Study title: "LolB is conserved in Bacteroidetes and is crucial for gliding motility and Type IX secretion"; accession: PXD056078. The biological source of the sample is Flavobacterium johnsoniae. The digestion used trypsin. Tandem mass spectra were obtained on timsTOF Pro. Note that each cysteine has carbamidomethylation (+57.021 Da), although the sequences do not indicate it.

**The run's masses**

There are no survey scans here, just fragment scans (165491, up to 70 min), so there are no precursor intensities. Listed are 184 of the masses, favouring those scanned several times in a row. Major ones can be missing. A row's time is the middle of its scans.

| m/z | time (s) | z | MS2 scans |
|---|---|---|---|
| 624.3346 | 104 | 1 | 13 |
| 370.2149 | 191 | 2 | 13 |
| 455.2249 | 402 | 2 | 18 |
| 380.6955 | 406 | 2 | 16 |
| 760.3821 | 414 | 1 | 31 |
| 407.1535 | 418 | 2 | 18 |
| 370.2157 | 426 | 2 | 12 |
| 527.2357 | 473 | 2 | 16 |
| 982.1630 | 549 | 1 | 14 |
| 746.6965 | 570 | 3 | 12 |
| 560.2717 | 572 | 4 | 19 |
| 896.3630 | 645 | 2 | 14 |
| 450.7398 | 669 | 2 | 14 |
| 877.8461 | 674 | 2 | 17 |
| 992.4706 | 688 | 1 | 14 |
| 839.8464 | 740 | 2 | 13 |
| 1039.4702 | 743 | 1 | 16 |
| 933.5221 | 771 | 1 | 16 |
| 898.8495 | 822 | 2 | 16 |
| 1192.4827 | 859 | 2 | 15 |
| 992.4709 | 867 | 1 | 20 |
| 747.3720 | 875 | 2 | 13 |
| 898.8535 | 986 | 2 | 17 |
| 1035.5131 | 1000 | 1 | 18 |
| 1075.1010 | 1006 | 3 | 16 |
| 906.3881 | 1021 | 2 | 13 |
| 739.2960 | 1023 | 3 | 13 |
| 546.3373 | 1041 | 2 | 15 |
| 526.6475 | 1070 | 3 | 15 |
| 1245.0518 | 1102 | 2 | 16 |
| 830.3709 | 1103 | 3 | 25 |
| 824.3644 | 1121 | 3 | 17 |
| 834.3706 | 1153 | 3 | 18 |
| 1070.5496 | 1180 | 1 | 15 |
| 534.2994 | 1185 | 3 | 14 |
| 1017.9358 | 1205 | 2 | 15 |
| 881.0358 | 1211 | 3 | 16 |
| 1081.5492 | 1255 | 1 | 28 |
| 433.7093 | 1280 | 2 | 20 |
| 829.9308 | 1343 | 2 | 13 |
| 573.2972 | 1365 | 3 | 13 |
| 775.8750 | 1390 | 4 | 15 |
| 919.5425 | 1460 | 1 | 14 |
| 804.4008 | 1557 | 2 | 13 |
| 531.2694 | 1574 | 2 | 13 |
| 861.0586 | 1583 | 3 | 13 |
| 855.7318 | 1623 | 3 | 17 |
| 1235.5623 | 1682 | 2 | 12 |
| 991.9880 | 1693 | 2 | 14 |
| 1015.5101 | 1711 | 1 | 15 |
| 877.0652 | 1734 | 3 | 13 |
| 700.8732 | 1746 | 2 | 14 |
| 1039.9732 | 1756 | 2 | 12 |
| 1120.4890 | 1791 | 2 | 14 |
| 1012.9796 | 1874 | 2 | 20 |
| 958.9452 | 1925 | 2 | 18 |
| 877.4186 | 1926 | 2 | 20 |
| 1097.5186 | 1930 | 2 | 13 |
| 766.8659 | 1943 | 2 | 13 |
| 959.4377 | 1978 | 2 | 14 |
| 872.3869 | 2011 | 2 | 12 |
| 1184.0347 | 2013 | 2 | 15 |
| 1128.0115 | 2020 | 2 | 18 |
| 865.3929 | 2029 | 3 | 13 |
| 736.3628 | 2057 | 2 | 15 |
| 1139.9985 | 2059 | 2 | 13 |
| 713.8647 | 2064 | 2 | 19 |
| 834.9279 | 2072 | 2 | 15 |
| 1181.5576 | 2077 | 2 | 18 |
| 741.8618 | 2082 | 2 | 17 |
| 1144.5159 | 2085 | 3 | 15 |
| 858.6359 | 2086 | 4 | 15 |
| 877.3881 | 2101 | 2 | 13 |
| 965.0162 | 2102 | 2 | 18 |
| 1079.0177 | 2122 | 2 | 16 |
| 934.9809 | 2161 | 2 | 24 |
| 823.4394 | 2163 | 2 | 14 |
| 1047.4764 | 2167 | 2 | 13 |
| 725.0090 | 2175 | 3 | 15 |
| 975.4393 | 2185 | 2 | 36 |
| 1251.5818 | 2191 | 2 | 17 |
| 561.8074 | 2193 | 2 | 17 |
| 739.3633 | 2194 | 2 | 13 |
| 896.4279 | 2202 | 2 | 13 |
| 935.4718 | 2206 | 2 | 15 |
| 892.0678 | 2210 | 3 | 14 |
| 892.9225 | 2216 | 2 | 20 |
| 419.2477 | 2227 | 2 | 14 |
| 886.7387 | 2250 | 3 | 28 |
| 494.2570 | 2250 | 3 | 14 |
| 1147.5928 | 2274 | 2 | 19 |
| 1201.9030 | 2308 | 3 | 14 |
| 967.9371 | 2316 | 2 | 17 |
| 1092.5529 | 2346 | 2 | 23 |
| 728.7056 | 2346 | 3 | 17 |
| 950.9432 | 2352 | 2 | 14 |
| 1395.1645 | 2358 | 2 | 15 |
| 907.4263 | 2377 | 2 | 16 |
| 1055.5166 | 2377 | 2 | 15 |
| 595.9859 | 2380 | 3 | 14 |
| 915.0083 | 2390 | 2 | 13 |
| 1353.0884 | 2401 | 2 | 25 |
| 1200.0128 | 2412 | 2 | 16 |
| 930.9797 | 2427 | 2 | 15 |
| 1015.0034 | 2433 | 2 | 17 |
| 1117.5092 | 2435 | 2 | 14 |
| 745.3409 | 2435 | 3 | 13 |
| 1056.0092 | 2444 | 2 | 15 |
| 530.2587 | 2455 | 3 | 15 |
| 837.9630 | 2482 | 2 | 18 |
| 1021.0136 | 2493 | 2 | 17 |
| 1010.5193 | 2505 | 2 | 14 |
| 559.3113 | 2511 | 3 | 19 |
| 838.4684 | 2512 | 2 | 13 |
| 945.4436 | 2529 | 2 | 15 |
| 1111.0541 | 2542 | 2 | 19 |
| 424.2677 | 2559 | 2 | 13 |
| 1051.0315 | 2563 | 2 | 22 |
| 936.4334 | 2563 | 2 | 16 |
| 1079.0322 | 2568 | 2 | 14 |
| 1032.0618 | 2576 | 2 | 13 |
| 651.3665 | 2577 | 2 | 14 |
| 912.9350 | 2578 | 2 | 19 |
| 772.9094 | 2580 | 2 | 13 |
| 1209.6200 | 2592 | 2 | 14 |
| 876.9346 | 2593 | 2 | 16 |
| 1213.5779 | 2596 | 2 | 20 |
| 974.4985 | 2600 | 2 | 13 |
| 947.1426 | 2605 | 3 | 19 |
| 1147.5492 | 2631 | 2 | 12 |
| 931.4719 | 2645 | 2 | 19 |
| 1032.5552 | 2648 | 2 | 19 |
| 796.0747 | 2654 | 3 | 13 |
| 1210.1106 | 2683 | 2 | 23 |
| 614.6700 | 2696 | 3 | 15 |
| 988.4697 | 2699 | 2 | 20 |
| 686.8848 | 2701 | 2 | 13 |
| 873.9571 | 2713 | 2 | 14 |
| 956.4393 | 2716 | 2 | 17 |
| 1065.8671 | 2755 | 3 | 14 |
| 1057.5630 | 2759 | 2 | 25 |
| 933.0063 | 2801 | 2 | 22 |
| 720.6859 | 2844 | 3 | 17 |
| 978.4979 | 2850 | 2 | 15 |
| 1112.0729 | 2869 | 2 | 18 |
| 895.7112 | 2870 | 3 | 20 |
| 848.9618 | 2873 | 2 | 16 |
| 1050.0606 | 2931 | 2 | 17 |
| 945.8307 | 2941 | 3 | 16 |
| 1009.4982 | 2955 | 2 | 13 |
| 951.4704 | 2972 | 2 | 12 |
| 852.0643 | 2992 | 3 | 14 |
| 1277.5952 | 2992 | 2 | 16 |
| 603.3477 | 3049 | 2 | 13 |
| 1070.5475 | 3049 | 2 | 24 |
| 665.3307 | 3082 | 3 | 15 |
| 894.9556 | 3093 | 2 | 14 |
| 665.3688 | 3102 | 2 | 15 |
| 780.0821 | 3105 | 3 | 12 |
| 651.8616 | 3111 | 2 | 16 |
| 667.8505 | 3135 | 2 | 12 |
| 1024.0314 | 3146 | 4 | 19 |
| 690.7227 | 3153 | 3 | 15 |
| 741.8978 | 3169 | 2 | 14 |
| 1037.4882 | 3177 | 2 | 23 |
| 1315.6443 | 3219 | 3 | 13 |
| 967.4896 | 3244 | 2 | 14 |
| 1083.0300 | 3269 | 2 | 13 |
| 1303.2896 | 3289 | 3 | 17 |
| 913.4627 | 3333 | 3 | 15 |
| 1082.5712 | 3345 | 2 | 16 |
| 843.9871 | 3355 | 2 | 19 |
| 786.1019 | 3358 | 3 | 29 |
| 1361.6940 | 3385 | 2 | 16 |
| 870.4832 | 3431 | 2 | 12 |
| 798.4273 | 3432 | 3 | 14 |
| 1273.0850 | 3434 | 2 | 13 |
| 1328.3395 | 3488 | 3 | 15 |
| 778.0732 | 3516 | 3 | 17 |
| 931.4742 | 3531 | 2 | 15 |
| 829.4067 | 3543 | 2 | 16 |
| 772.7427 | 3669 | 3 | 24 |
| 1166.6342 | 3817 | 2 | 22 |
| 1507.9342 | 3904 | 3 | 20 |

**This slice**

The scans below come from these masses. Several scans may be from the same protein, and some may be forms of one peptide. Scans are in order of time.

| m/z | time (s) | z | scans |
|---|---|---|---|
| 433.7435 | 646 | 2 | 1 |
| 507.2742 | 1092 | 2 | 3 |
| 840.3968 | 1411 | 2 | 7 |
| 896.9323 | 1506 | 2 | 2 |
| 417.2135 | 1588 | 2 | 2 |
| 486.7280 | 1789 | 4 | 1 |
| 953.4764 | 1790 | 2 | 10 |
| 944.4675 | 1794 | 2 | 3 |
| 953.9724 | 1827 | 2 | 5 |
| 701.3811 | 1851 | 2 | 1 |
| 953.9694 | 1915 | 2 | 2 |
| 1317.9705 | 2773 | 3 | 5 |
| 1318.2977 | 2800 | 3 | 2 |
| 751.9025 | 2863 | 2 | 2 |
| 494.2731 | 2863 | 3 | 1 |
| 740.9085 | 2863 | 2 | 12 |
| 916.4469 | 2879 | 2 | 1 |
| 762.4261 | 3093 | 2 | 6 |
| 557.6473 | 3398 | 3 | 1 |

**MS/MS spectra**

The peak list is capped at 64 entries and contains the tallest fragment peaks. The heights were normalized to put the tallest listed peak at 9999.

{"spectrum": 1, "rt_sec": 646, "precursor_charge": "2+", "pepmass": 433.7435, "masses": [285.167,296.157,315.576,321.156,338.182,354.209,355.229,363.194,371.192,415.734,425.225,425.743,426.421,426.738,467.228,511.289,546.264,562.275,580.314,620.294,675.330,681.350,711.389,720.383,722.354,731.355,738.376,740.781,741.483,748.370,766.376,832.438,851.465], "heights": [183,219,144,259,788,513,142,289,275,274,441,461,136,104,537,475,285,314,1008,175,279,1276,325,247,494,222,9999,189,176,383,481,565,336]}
Labelled peaks: 338.182 = y2 | 467.228 = y3 | 580.314 = y4 | 681.350 = y5 | 738.376 = y6 | 321.156 = y2-NH3 | 511.289 = b5-H2O | 675.330 = b6-NH3 | 425.225 = p-NH3 2+
Best hit: KGTLEYR [99%]

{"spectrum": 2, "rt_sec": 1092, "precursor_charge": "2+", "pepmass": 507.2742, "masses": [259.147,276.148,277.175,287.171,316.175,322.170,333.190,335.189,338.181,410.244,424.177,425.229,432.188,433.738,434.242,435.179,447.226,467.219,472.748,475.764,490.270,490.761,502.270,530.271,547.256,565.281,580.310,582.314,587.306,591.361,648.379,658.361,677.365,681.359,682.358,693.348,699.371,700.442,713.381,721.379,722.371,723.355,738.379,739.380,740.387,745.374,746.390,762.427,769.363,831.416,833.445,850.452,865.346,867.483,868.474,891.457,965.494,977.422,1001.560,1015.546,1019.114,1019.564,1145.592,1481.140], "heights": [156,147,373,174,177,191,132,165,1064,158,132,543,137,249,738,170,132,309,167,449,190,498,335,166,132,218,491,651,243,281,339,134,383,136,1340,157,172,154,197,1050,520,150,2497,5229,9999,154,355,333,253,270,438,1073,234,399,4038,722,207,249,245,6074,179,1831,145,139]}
Against scan 1, this peptide measures about 147.06 Da heavier. Recurring here: scan 1's y2, y3, y4, y5 and y6.
Labelled peaks: 338.181 = y2 | 467.219 = y3 | 580.310 = y4 | 681.359 = y5 | 738.379 = y6 | 433.738 = y7 2+ | 333.190 = b3 | 434.242 = b4 | 425.229 = y7-NH3 2+ | 259.147 = b2-NH3 | 658.361 = b6-H2O
Best hit: FKGTLEYR [90%]

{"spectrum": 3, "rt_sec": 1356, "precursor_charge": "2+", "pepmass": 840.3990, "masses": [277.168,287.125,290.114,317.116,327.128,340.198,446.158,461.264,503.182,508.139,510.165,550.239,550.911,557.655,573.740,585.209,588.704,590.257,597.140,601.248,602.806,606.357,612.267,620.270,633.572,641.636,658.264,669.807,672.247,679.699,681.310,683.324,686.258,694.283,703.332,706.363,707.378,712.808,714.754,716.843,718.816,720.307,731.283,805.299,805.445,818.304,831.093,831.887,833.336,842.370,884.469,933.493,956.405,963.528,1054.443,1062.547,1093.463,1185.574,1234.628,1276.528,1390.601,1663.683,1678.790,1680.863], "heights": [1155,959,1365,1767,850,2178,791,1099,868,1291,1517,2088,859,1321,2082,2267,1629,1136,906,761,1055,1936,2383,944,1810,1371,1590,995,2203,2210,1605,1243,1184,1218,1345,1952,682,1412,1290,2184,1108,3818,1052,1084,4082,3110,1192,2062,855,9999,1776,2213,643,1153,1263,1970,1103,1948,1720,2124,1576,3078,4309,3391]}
Labelled peaks: 706.363 = y7 | 805.445 = y8 | 933.493 = y10 | 1062.547 = y11 | 1234.628 = y13 | 446.158 = b4 | 1276.528 = b13 | 716.843 = y15-NH3 2+ | 956.405 = b10-H2O | 831.887 = p-NH3 2+
Best hit: DDNTATEGAVSSQLSGK [70%]

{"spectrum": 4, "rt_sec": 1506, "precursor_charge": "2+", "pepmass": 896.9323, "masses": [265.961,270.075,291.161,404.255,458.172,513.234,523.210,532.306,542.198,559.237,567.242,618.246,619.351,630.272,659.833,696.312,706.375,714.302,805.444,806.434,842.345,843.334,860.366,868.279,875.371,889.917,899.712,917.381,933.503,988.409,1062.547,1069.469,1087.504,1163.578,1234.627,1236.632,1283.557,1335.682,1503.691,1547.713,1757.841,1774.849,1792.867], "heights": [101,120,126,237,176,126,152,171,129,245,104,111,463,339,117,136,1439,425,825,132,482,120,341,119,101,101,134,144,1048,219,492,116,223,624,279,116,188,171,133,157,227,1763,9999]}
Labelled peaks: 291.161 = y3 | 404.255 = y4 | 532.306 = y5 | 619.351 = y6 | 706.375 = y7 | 805.444 = y8 | 933.503 = y10 | 1062.547 = y11 | 1163.578 = y12 | 1234.627 = y13 | 1335.682 = y14 | 559.237 = b5 | 630.272 = b6 | 860.366 = b8 | 917.381 = b9 | 988.409 = b10 | 1087.504 = b11 | 659.833 = y14-NH3 2+ | 1547.713 = y16-NH3 | 714.302 = b7-NH3 | 842.345 = b8-H2O | 843.334 = b8-NH3 | 1069.469 = b11-H2O | 1792.867 = p
Best hit: LDDNTATEGAVSSQLSGK [99%]

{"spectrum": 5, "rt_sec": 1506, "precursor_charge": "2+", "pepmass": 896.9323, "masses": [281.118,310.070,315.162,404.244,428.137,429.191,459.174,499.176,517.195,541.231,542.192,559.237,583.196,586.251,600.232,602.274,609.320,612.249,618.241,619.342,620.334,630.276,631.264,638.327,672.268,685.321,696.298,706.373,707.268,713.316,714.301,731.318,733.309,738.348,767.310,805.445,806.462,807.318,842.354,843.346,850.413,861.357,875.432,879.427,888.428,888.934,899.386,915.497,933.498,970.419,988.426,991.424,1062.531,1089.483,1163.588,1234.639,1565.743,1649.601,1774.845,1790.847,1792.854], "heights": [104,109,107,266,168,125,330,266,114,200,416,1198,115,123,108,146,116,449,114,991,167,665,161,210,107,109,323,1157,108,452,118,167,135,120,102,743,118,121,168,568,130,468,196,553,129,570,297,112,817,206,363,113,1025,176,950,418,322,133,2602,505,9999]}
The same precursor as scan 4 and at about the same time. Shared peaks include that scan's y4, y6, y7, y8, y10, y11, y12 and y13.
Labelled peaks: 404.244 = y4 | 619.342 = y6 | 706.373 = y7 | 805.445 = y8 | 933.498 = y10 | 1062.531 = y11 | 1163.588 = y12 | 1234.639 = y13 | 559.237 = b5 | 630.276 = b6 | 731.318 = b7 | 988.426 = b10 | 915.497 = y10-H2O | 541.231 = b5-H2O | 713.316 = b7-H2O | 714.301 = b7-NH3 | 842.354 = b8-H2O | 843.346 = b8-NH3 | 899.386 = b9-H2O | 970.419 = b10-H2O | 602.274 = a6 | 888.428 = p-NH3 2+ | 1792.854 = p
Best hit: LDDNTATEGAVSSQLSGK [90%]

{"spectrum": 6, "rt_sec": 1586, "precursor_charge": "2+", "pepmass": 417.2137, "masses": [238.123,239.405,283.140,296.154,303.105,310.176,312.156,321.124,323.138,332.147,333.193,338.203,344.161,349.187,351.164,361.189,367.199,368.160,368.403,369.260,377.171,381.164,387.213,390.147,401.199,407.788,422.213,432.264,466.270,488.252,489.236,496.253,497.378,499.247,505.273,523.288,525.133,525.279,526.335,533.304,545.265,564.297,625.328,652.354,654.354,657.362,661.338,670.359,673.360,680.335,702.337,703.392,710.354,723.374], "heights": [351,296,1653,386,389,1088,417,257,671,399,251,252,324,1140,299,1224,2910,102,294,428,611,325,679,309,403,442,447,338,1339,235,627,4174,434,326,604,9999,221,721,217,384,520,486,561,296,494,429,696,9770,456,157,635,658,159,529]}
Labelled peaks: 310.176 = y2 | 367.199 = y3 | 466.270 = y4 | 523.288 = y5 | 670.359 = y6 | 368.160 = b3 | 349.187 = y3-H2O | 283.140 = a2 | 361.189 = int FGVG
Best hit: YFGVGYK [99%]

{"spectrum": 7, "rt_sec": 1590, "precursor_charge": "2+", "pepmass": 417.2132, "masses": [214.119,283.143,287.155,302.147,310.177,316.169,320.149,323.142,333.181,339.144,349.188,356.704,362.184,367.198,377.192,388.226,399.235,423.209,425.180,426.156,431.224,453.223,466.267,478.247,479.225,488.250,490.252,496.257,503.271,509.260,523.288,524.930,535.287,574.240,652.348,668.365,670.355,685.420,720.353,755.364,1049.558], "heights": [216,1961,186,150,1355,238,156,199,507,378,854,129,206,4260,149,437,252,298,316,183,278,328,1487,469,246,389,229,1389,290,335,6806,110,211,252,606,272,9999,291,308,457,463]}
The same precursor as scan 6 and at about the same time. Shared peaks include scan 6's y2, y3, y4, y5 and y6.
Labelled peaks: 310.177 = y2 | 367.198 = y3 | 466.267 = y4 | 523.288 = y5 | 670.355 = y6 | 349.188 = y3-H2O | 283.143 = a2 | 214.119 = int GVG
Best hit: YFGVGYK [99%]

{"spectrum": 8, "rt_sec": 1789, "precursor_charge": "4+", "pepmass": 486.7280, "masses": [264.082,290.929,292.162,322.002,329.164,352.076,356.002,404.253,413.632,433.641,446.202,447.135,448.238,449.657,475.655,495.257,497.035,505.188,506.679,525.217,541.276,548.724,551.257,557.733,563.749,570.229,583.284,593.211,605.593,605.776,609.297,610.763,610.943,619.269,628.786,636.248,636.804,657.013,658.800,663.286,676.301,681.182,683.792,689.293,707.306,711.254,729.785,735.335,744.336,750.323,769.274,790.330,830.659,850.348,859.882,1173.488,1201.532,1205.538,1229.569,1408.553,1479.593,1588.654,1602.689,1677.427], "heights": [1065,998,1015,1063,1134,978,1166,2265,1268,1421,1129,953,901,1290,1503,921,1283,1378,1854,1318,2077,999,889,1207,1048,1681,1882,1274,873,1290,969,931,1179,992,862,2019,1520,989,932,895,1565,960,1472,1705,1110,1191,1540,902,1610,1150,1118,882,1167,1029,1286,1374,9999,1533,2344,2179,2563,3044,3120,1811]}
Labelled peaks: none made
Best hit: unassigned

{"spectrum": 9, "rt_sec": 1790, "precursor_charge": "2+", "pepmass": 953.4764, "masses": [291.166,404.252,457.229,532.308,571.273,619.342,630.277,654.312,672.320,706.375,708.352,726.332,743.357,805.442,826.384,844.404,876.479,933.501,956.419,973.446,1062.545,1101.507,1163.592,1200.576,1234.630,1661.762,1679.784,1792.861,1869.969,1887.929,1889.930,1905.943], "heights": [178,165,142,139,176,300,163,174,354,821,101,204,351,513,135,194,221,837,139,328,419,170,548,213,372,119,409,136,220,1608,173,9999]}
Compared with scan 4, the neutral mass is about 113.09 Da heavier. Recurring here: that scan's y5, y6, y7, y8, y10, y11, y12 and y13. Moved by the same mass: scan 4's b5 to 672.320 (b6 here), b6 to 743.357 (b7 here), b8 to 973.446 (b9 here), b10 to 1101.507 (b11 here), b11 to 1200.576 (b12 here).
Labelled peaks: 291.166 = y3 | 404.252 = y4 | 532.308 = y5 | 619.342 = y6 | 706.375 = y7 | 805.442 = y8 | 876.479 = y9 | 933.501 = y10 | 1062.545 = y11 | 1163.592 = y12 | 1234.630 = y13 | 1679.784 = y17 | 1792.861 = y18 | 457.229 = b4 | 571.273 = b5 | 672.320 = b6 | 743.357 = b7 | 844.404 = b8 | 973.446 = b9 | 1101.507 = b11 | 1200.576 = b12 | 1661.762 = y17-H2O | 654.312 = b6-H2O | 726.332 = b7-NH3 | 956.419 = b9-NH3 | 1905.943 = p
Best hit: ILDDNTATEGAVSSQLSGK [99%]

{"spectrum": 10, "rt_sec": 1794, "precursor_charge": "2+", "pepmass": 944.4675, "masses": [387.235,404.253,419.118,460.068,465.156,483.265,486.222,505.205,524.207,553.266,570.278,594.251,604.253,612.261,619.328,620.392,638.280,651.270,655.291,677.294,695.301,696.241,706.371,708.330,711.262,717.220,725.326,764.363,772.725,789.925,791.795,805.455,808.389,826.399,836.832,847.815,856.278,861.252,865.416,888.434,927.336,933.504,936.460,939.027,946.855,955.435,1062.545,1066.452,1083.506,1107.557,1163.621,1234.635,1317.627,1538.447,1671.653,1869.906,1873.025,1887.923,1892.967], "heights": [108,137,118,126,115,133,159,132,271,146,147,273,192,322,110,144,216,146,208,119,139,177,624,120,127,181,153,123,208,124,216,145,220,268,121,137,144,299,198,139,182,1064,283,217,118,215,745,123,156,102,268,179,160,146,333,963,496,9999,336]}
Labelled peaks: 404.253 = y4 | 706.371 = y7 | 805.455 = y8 | 933.504 = y10 | 1062.545 = y11 | 1234.635 = y13 | 553.266 = b5 | 826.399 = b8 | 955.435 = b9 | 1083.506 = b11 | 708.330 = b7-NH3 | 808.389 = b8-H2O
Best hit: ILD(-18.01)DNTATEGAVSSQLSGK [15%]; else ILDD(-18.01)NTATEGAVSSQLSGK [15%]; else ILDDNT(-18.01)ATEGAVSSQLSGK [5%]

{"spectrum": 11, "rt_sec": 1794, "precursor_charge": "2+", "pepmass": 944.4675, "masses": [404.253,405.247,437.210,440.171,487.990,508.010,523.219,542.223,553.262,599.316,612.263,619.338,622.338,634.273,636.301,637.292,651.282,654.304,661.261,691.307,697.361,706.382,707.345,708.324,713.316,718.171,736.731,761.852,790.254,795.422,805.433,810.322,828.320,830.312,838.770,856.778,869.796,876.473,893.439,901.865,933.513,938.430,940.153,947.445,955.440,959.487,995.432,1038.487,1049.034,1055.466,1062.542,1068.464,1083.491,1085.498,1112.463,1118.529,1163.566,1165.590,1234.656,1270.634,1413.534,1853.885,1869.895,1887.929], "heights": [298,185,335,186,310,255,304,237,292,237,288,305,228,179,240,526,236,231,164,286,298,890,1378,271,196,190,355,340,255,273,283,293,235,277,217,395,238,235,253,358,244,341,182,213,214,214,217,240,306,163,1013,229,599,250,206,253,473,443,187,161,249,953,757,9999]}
Labelled peaks: 404.253 = y4 | 619.338 = y6 | 706.382 = y7 | 805.433 = y8 | 876.473 = y9 | 933.513 = y10 | 1062.542 = y11 | 553.262 = b5 | 654.304 = b6 | 955.440 = b9 | 1083.491 = b11 | 636.301 = b6-H2O | 637.292 = b6-NH3 | 707.345 = b7-H2O | 708.324 = b7-NH3 | 995.432 = b10-NH3 | 1887.929 = p
Best hit: ILD(-18.01)DNTATEGAVSSQLSGK [35%]; else ILDD(-18.01)NTATEGAVSSQLSGK [35%]; else ILDDNT(-18.01)ATEGAVSSQLSGK [20%]

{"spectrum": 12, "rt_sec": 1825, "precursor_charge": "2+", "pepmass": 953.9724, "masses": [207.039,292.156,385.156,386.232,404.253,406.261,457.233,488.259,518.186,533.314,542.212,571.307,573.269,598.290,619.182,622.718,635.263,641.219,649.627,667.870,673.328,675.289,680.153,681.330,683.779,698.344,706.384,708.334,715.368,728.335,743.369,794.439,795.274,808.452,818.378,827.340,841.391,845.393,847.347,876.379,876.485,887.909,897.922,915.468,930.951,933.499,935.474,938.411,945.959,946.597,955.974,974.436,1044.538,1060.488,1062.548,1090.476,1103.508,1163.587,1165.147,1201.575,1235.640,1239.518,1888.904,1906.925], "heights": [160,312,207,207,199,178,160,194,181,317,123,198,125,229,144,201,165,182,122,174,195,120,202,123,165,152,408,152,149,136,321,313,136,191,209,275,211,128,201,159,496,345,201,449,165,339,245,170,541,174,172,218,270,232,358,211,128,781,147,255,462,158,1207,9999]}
Compared with scan 9, the neutral mass is about 0.99 Da heavier. Recurring here: that scan's b4, y4, y7, y9, y10, y11 and y12. Moved by the same mass: that scan's b8 to 845.393, b9 to 974.436, b12 to 1201.575.
Labelled peaks: 404.253 = y4 | 706.384 = y7 | 876.485 = y9 | 933.499 = y10 | 1062.548 = y11 | 1163.587 = y12 | 457.233 = b4 | 845.393 = b8 | 974.436 = b9 | 1201.575 = b12 | 1044.538 = y11-H2O | 1906.925 = p
Best hit: ILDDN(+0.98)TATEGAVSSQLSGK [80%]; else ILDDNTATEGAVSSQLSGK with an M+1 precursor [5%]

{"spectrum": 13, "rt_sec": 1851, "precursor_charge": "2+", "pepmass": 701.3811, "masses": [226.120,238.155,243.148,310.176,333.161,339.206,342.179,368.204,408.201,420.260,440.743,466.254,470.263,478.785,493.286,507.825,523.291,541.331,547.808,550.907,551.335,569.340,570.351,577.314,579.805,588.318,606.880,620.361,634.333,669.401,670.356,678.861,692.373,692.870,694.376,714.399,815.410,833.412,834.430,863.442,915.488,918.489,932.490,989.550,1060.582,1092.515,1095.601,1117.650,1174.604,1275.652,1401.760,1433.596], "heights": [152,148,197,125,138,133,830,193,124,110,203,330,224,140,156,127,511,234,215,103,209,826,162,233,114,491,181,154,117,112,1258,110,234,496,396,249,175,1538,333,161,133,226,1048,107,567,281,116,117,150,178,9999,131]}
Compared with scan 6, the neutral mass is about 568.33 Da heavier. The peaks in common include scan 6's y2, y5 and y6.
Labelled peaks: 310.176 = y2 | 523.291 = y5 | 670.356 = y6 | 833.412 = y7 | 932.490 = y8 | 1060.582 = y9 | 1174.604 = y10 | 342.179 = b4 | 470.263 = b5 | 569.340 = b6 | 551.335 = b6-H2O | 714.399 = b7-H2O | 918.489 = b9-H2O | 692.373 = p-H2O 2+ | 692.870 = p-NH3 2+ | 1401.760 = p
Best hit: GGINKVYFGVGYK [99%]

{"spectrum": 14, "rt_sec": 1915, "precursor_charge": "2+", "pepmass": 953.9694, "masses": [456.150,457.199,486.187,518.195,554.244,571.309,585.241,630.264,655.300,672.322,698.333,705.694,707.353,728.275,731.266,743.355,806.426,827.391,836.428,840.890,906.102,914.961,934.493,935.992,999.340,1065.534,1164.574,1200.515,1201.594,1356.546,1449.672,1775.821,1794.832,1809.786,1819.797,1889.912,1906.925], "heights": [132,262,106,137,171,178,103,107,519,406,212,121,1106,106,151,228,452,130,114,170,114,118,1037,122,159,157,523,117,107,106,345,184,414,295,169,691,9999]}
Relative to scan 9, the neutral mass is about 0.99 Da heavier. Shared peaks include that scan's b6 and b7. Moved by the same mass: scan 9's y7 to 707.353, y8 to 806.426, y10 to 934.493, y12 to 1164.574.
Labelled peaks: 707.353 = y7 | 806.426 = y8 | 934.493 = y10 | 1164.574 = y12 | 840.890 = y17 2+ | 672.322 = b6 | 743.355 = b7 | 1775.821 = y18-H2O | 554.244 = b5-NH3 | 655.300 = b6-NH3 | 827.391 = b8-NH3 | 1906.925 = p
Best hit: ILDDNTATEGAVSSQ(+0.98)LSGK [80%]

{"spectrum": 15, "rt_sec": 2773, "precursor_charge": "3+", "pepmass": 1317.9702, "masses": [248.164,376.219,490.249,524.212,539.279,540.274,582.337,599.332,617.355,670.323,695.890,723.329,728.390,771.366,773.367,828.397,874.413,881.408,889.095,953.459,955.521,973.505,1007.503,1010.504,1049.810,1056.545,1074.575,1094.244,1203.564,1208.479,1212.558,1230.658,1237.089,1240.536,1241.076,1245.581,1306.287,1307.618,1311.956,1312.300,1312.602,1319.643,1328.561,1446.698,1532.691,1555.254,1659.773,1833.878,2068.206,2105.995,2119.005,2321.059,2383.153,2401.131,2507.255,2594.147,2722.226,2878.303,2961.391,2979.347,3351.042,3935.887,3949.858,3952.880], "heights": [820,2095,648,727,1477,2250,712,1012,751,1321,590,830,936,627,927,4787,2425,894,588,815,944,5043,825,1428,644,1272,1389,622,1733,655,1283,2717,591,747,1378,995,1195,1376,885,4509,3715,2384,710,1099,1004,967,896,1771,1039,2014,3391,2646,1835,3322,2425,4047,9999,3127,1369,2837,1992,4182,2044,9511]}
Labelled peaks: 248.164 = y2 | 376.219 = y3 | 539.279 = y4 | 670.323 = y5 | 771.366 = y6 | 828.397 = y7 | 1203.564 = y10 | 723.329 = y13 2+ | 1532.691 = y14 | 1833.878 = y17 | 2105.995 = y20 | 2594.147 = y25 | 2722.226 = y26 | 2878.303 = y28 | 2979.347 = y29 | 617.355 = b6 | 973.505 = b9 | 1074.575 = b10 | 1230.658 = b12 | 2119.005 = b21 | 2507.255 = b25 | 2961.391 = y29-H2O | 1659.773 = y32-NH3 2+ | 599.332 = b6-H2O | 728.390 = b7-H2O | 955.521 = b9-H2O | 1056.545 = b10-H2O | 1311.956 = p-H2O 3+ | 1312.300 = p-NH3 3+
Best hit: ITTTSIEQVTGVQNGTSESNASTLSGANFDLGTMYQTK [90%]

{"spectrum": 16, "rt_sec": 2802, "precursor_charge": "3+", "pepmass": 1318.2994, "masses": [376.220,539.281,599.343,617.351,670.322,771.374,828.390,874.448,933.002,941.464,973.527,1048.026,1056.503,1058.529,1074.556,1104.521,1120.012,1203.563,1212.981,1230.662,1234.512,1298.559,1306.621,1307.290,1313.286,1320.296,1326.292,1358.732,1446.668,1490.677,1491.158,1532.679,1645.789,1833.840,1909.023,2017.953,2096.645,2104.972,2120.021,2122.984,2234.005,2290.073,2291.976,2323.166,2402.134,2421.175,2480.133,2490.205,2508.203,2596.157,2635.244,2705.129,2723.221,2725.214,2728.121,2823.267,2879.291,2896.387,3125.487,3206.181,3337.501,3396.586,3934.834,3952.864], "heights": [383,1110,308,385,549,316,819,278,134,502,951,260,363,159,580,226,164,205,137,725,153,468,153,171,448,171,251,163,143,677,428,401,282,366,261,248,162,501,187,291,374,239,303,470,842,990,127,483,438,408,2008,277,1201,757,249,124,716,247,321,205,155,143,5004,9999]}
Against scan 15, the neutral mass is about 0.99 Da heavier. The peaks in common include that scan's y3, y4, y5, y6, y7, y10, y14 and y17. Shifted by that mass: scan 15's b21 to 2120.021, b25 to 2508.203, y26 to 2723.221, y28 to 2879.291.
Labelled peaks: 376.220 = y3 | 539.281 = y4 | 670.322 = y5 | 771.374 = y6 | 828.390 = y7 | 941.464 = y8 | 1056.503 = y9 | 1203.563 = y10 | 1532.679 = y14 | 1645.789 = y15 | 1833.840 = y17 | 2480.133 = y24 | 2723.221 = y26 | 2879.291 = y28 | 1490.677 = y29 2+ | 617.351 = b6 | 874.448 = b8 | 973.527 = b9 | 1074.556 = b10 | 1230.662 = b12 | 1358.732 = b13 | 2120.021 = b21 | 2421.175 = b24 | 2508.203 = b25 | 3125.487 = b31 | 599.343 = b6-H2O | 2290.073 = b23-H2O | 2490.205 = b25-H2O | 3396.586 = b34-H2O | 3952.864 = p
Best hit: ITTTSIEQVTGVQN(+0.98)GTSESNASTLSGANFDLGTMYQTK [80%]; else ITTTSIEQVTGVQNGTSESN(+0.98)ASTLSGANFDLGTMYQTK [5%]

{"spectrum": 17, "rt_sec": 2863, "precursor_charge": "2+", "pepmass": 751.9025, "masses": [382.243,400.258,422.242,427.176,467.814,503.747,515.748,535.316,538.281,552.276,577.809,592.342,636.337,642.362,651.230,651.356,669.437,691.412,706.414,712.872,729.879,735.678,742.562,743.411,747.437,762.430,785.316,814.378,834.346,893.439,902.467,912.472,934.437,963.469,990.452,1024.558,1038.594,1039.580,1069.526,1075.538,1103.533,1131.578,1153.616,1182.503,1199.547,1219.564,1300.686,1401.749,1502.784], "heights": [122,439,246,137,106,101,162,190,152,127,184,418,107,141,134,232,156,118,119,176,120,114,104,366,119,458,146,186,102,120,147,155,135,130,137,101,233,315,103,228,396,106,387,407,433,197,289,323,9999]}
Labelled peaks: none made
Best hit: unassigned

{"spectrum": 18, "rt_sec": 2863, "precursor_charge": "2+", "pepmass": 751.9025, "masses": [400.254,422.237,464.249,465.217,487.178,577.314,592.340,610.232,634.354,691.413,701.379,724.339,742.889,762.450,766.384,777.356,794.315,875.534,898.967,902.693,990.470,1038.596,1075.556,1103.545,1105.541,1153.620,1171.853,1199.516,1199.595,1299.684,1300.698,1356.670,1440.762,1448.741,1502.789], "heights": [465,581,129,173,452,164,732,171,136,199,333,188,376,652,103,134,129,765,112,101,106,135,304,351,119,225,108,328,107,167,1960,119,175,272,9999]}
Labelled peaks: none made
Best hit: unidentified

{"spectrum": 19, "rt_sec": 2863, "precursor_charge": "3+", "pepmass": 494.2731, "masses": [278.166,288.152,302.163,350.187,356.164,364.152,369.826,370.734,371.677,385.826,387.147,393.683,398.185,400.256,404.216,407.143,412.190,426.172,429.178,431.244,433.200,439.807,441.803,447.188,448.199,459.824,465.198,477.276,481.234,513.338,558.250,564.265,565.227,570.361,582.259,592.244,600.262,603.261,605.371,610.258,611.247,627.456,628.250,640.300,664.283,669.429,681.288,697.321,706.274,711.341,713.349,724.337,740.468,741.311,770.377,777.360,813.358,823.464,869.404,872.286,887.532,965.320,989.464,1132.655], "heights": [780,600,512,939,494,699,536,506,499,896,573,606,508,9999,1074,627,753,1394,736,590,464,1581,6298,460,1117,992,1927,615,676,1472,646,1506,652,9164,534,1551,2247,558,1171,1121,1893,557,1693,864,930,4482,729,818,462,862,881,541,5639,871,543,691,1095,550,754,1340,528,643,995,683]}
Labelled peaks: 400.256 = y4 | 513.338 = y5 | 570.361 = y6 | 669.429 = y7 | 740.468 = y8 | 370.734 = y8 2+ | 465.198 = b4 | 447.188 = b4-H2O | 610.258 = b5-H2O | 364.152 = int TFD
Best hit: TTFDYLAVGIPVGK [99%]

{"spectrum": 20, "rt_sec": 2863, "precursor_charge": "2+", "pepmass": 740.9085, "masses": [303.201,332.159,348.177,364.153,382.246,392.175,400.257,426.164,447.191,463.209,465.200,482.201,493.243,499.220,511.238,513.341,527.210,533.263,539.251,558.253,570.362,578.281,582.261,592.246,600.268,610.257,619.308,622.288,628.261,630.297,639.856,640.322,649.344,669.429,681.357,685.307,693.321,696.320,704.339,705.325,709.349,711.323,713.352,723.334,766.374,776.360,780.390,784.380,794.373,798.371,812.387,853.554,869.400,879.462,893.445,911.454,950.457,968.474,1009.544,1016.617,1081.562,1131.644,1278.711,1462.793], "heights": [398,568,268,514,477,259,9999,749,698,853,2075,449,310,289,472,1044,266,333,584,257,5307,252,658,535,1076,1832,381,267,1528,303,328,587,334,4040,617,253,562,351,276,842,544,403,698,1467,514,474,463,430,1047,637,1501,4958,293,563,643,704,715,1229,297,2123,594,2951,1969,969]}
The same neutral mass as scan 19, in a different charge state and at about the same time. Recurring here: that scan's b4, y4, y5, y6 and y7.
Labelled peaks: 303.201 = y3 | 400.257 = y4 | 513.341 = y5 | 570.362 = y6 | 669.429 = y7 | 853.554 = y9 | 1016.617 = y10 | 1131.644 = y11 | 1278.711 = y12 | 639.856 = y12 2+ | 465.200 = b4 | 628.261 = b5 | 812.387 = b7 | 911.454 = b8 | 968.474 = b9 | 1081.562 = b10 | 382.246 = y4-H2O | 332.159 = b3-H2O | 447.191 = b4-H2O | 610.257 = b5-H2O | 723.334 = b6-H2O | 794.373 = b7-H2O | 893.445 = b8-H2O | 950.457 = b9-H2O | 600.268 = a5 | 364.153 = int TFD | 426.164 = int FDY | 539.251 = int FDYL
Best hit: TTFDYLAVGIPVGK [99%]

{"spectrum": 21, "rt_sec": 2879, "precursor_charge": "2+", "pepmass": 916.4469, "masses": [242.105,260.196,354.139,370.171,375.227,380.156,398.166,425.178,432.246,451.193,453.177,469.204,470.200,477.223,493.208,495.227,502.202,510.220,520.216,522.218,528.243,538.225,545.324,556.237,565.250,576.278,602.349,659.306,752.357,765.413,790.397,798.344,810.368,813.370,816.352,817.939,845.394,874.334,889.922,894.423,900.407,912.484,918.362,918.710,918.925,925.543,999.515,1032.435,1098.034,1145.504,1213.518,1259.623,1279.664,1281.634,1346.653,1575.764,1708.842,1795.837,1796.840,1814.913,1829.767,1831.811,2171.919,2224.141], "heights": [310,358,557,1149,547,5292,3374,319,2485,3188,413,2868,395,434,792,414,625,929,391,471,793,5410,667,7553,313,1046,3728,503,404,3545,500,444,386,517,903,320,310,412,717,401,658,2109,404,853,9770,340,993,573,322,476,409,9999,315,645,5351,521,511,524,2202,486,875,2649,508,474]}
Labelled peaks: 260.196 = y2 | 375.227 = y3 | 432.246 = y4 | 545.324 = y5 | 602.349 = y6 | 765.413 = y7 | 912.484 = y8 | 999.515 = y9 | 1259.623 = y11 | 1346.653 = y12 | 1575.764 = y15 | 398.166 = b4-NH3 | 469.204 = b5-NH3 | 556.237 = b6-NH3 | 816.352 = b8-NH3 | 1213.518 = b11-NH3
Best hit: QQGTASPYSFYGIGDIK [99%]

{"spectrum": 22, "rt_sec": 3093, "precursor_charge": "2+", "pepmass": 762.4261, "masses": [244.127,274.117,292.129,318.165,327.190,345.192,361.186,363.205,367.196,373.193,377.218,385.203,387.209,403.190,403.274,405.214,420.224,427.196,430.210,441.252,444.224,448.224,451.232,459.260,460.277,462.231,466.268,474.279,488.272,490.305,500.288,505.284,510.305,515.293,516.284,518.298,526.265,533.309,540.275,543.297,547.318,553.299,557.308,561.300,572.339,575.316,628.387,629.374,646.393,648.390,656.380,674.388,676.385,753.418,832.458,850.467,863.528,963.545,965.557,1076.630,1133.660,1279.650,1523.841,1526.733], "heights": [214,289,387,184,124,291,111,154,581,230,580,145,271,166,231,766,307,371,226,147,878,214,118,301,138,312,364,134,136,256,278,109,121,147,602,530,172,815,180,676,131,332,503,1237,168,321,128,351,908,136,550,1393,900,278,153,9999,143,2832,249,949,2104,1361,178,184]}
Labelled peaks: 367.196 = y3 | 466.268 = y4 | 553.299 = y5 | 753.418 = y7 | 377.218 = y7 2+ | 850.467 = y8 | 963.545 = y9 | 1076.630 = y10 | 1133.660 = y11 | 244.127 = b3 | 448.224 = b5 | 561.300 = b6 | 674.388 = b7 | 832.458 = y8-H2O | 373.193 = b4-H2O | 430.210 = b5-H2O | 543.297 = b6-H2O | 656.380 = b7-H2O | 420.224 = a5 | 533.309 = a6 | 646.393 = a7 | 1523.841 = p | 274.117 = int SFG-H2O | 292.129 = int SFG | 405.214 = int SFGL
Best hit: GVSFGLIPLSSVGYK [99%]

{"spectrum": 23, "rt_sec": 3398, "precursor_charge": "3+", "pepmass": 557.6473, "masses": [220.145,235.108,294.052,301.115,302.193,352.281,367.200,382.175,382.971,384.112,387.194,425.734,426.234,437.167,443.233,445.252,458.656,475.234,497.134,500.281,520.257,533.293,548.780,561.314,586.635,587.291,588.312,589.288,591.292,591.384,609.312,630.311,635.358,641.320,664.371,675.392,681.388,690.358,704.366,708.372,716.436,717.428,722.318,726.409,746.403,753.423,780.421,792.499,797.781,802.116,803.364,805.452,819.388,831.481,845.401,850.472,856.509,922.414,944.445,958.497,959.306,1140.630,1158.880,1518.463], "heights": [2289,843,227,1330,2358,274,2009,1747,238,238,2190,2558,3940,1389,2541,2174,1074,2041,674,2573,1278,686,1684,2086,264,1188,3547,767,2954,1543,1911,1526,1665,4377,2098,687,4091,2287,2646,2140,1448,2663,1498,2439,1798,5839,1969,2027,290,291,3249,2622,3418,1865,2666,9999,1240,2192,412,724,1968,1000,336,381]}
Compared with scan 22, this peptide measures about 147.08 Da heavier. The peaks in common include scan 22's y3, y7 and y8. Moved by the same mass: that scan's b6 to 708.372 (b7 here).
Labelled peaks: 367.200 = y3 | 753.423 = y7 | 850.472 = y8 | 425.734 = y8 2+ | 708.372 = b7 | 675.392 = y13-H2O 2+ | 520.257 = b5-H2O | 690.358 = b7-H2O
Best hit: FGVSFGLIPLSSVGYK [90%]

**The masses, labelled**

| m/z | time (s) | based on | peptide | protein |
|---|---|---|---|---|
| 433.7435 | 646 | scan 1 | KGTLEYR | Long-chain fatty acid transport protein (A5FK27) |
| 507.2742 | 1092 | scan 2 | FKGTLEYR | Long-chain fatty acid transport protein (A5FK27) |
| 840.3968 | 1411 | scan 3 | DDNTATEGAVSSQLSGK (uncertain) | Long-chain fatty acid transport protein (A5FK27), if the peptide is right |
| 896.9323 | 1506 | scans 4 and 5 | LDDNTATEGAVSSQLSGK | Long-chain fatty acid transport protein (A5FK27) |
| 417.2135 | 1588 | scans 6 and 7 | YFGVGYK | Long-chain fatty acid transport protein (A5FK27) |
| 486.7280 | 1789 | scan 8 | not assigned | - |
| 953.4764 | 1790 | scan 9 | ILDDNTATEGAVSSQLSGK | Long-chain fatty acid transport protein (A5FK27) |
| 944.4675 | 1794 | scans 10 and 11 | ILD(-18.01)DNTATEGAVSSQLSGK (site uncertain) | Long-chain fatty acid transport protein (A5FK27) |
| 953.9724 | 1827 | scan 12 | ILDDN(+0.98)TATEGAVSSQLSGK (uncertain) | Long-chain fatty acid transport protein (A5FK27) |
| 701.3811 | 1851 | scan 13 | GGINKVYFGVGYK | Long-chain fatty acid transport protein (A5FK27) |
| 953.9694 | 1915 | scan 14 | ILDDNTATEGAVSSQ(+0.98)LSGK (uncertain) | Long-chain fatty acid transport protein (A5FK27), if the peptide is right |
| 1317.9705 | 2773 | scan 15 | ITTTSIEQVTGVQNGTSESNASTLSGANFDLGTMYQTK | Long-chain fatty acid transport protein (A5FK27) |
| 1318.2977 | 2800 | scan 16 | ITTTSIEQVTGVQN(+0.98)GTSESNASTLSGANFDLGTMYQTK (site uncertain) | Long-chain fatty acid transport protein (A5FK27) |
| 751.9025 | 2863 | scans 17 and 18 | not assigned | - |
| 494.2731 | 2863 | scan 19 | TTFDYLAVGIPVGK | Long-chain fatty acid transport protein (A5FK27) |
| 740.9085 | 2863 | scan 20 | TTFDYLAVGIPVGK | Long-chain fatty acid transport protein (A5FK27) |
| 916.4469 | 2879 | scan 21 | QQGTASPYSFYGIGDIK | Long-chain fatty acid transport protein (A5FK27) |
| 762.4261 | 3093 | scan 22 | GVSFGLIPLSSVGYK | Long-chain fatty acid transport protein (A5FK27) |
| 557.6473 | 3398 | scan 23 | FGVSFGLIPLSSVGYK | Long-chain fatty acid transport protein (A5FK27) |

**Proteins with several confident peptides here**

- Scans 1, 2, 4, 5, 6, 7, 9, 11, 12, 13, 15, 16, 19, 20, 21, 22 and 23: 11 peptides of Long-chain fatty acid transport protein (Fjoh_1412, A5FK27). These scans cover residues 20-44, 97-158 and 176-213 of its 409 residues. Scans 3, 10 and 14 may belong here too.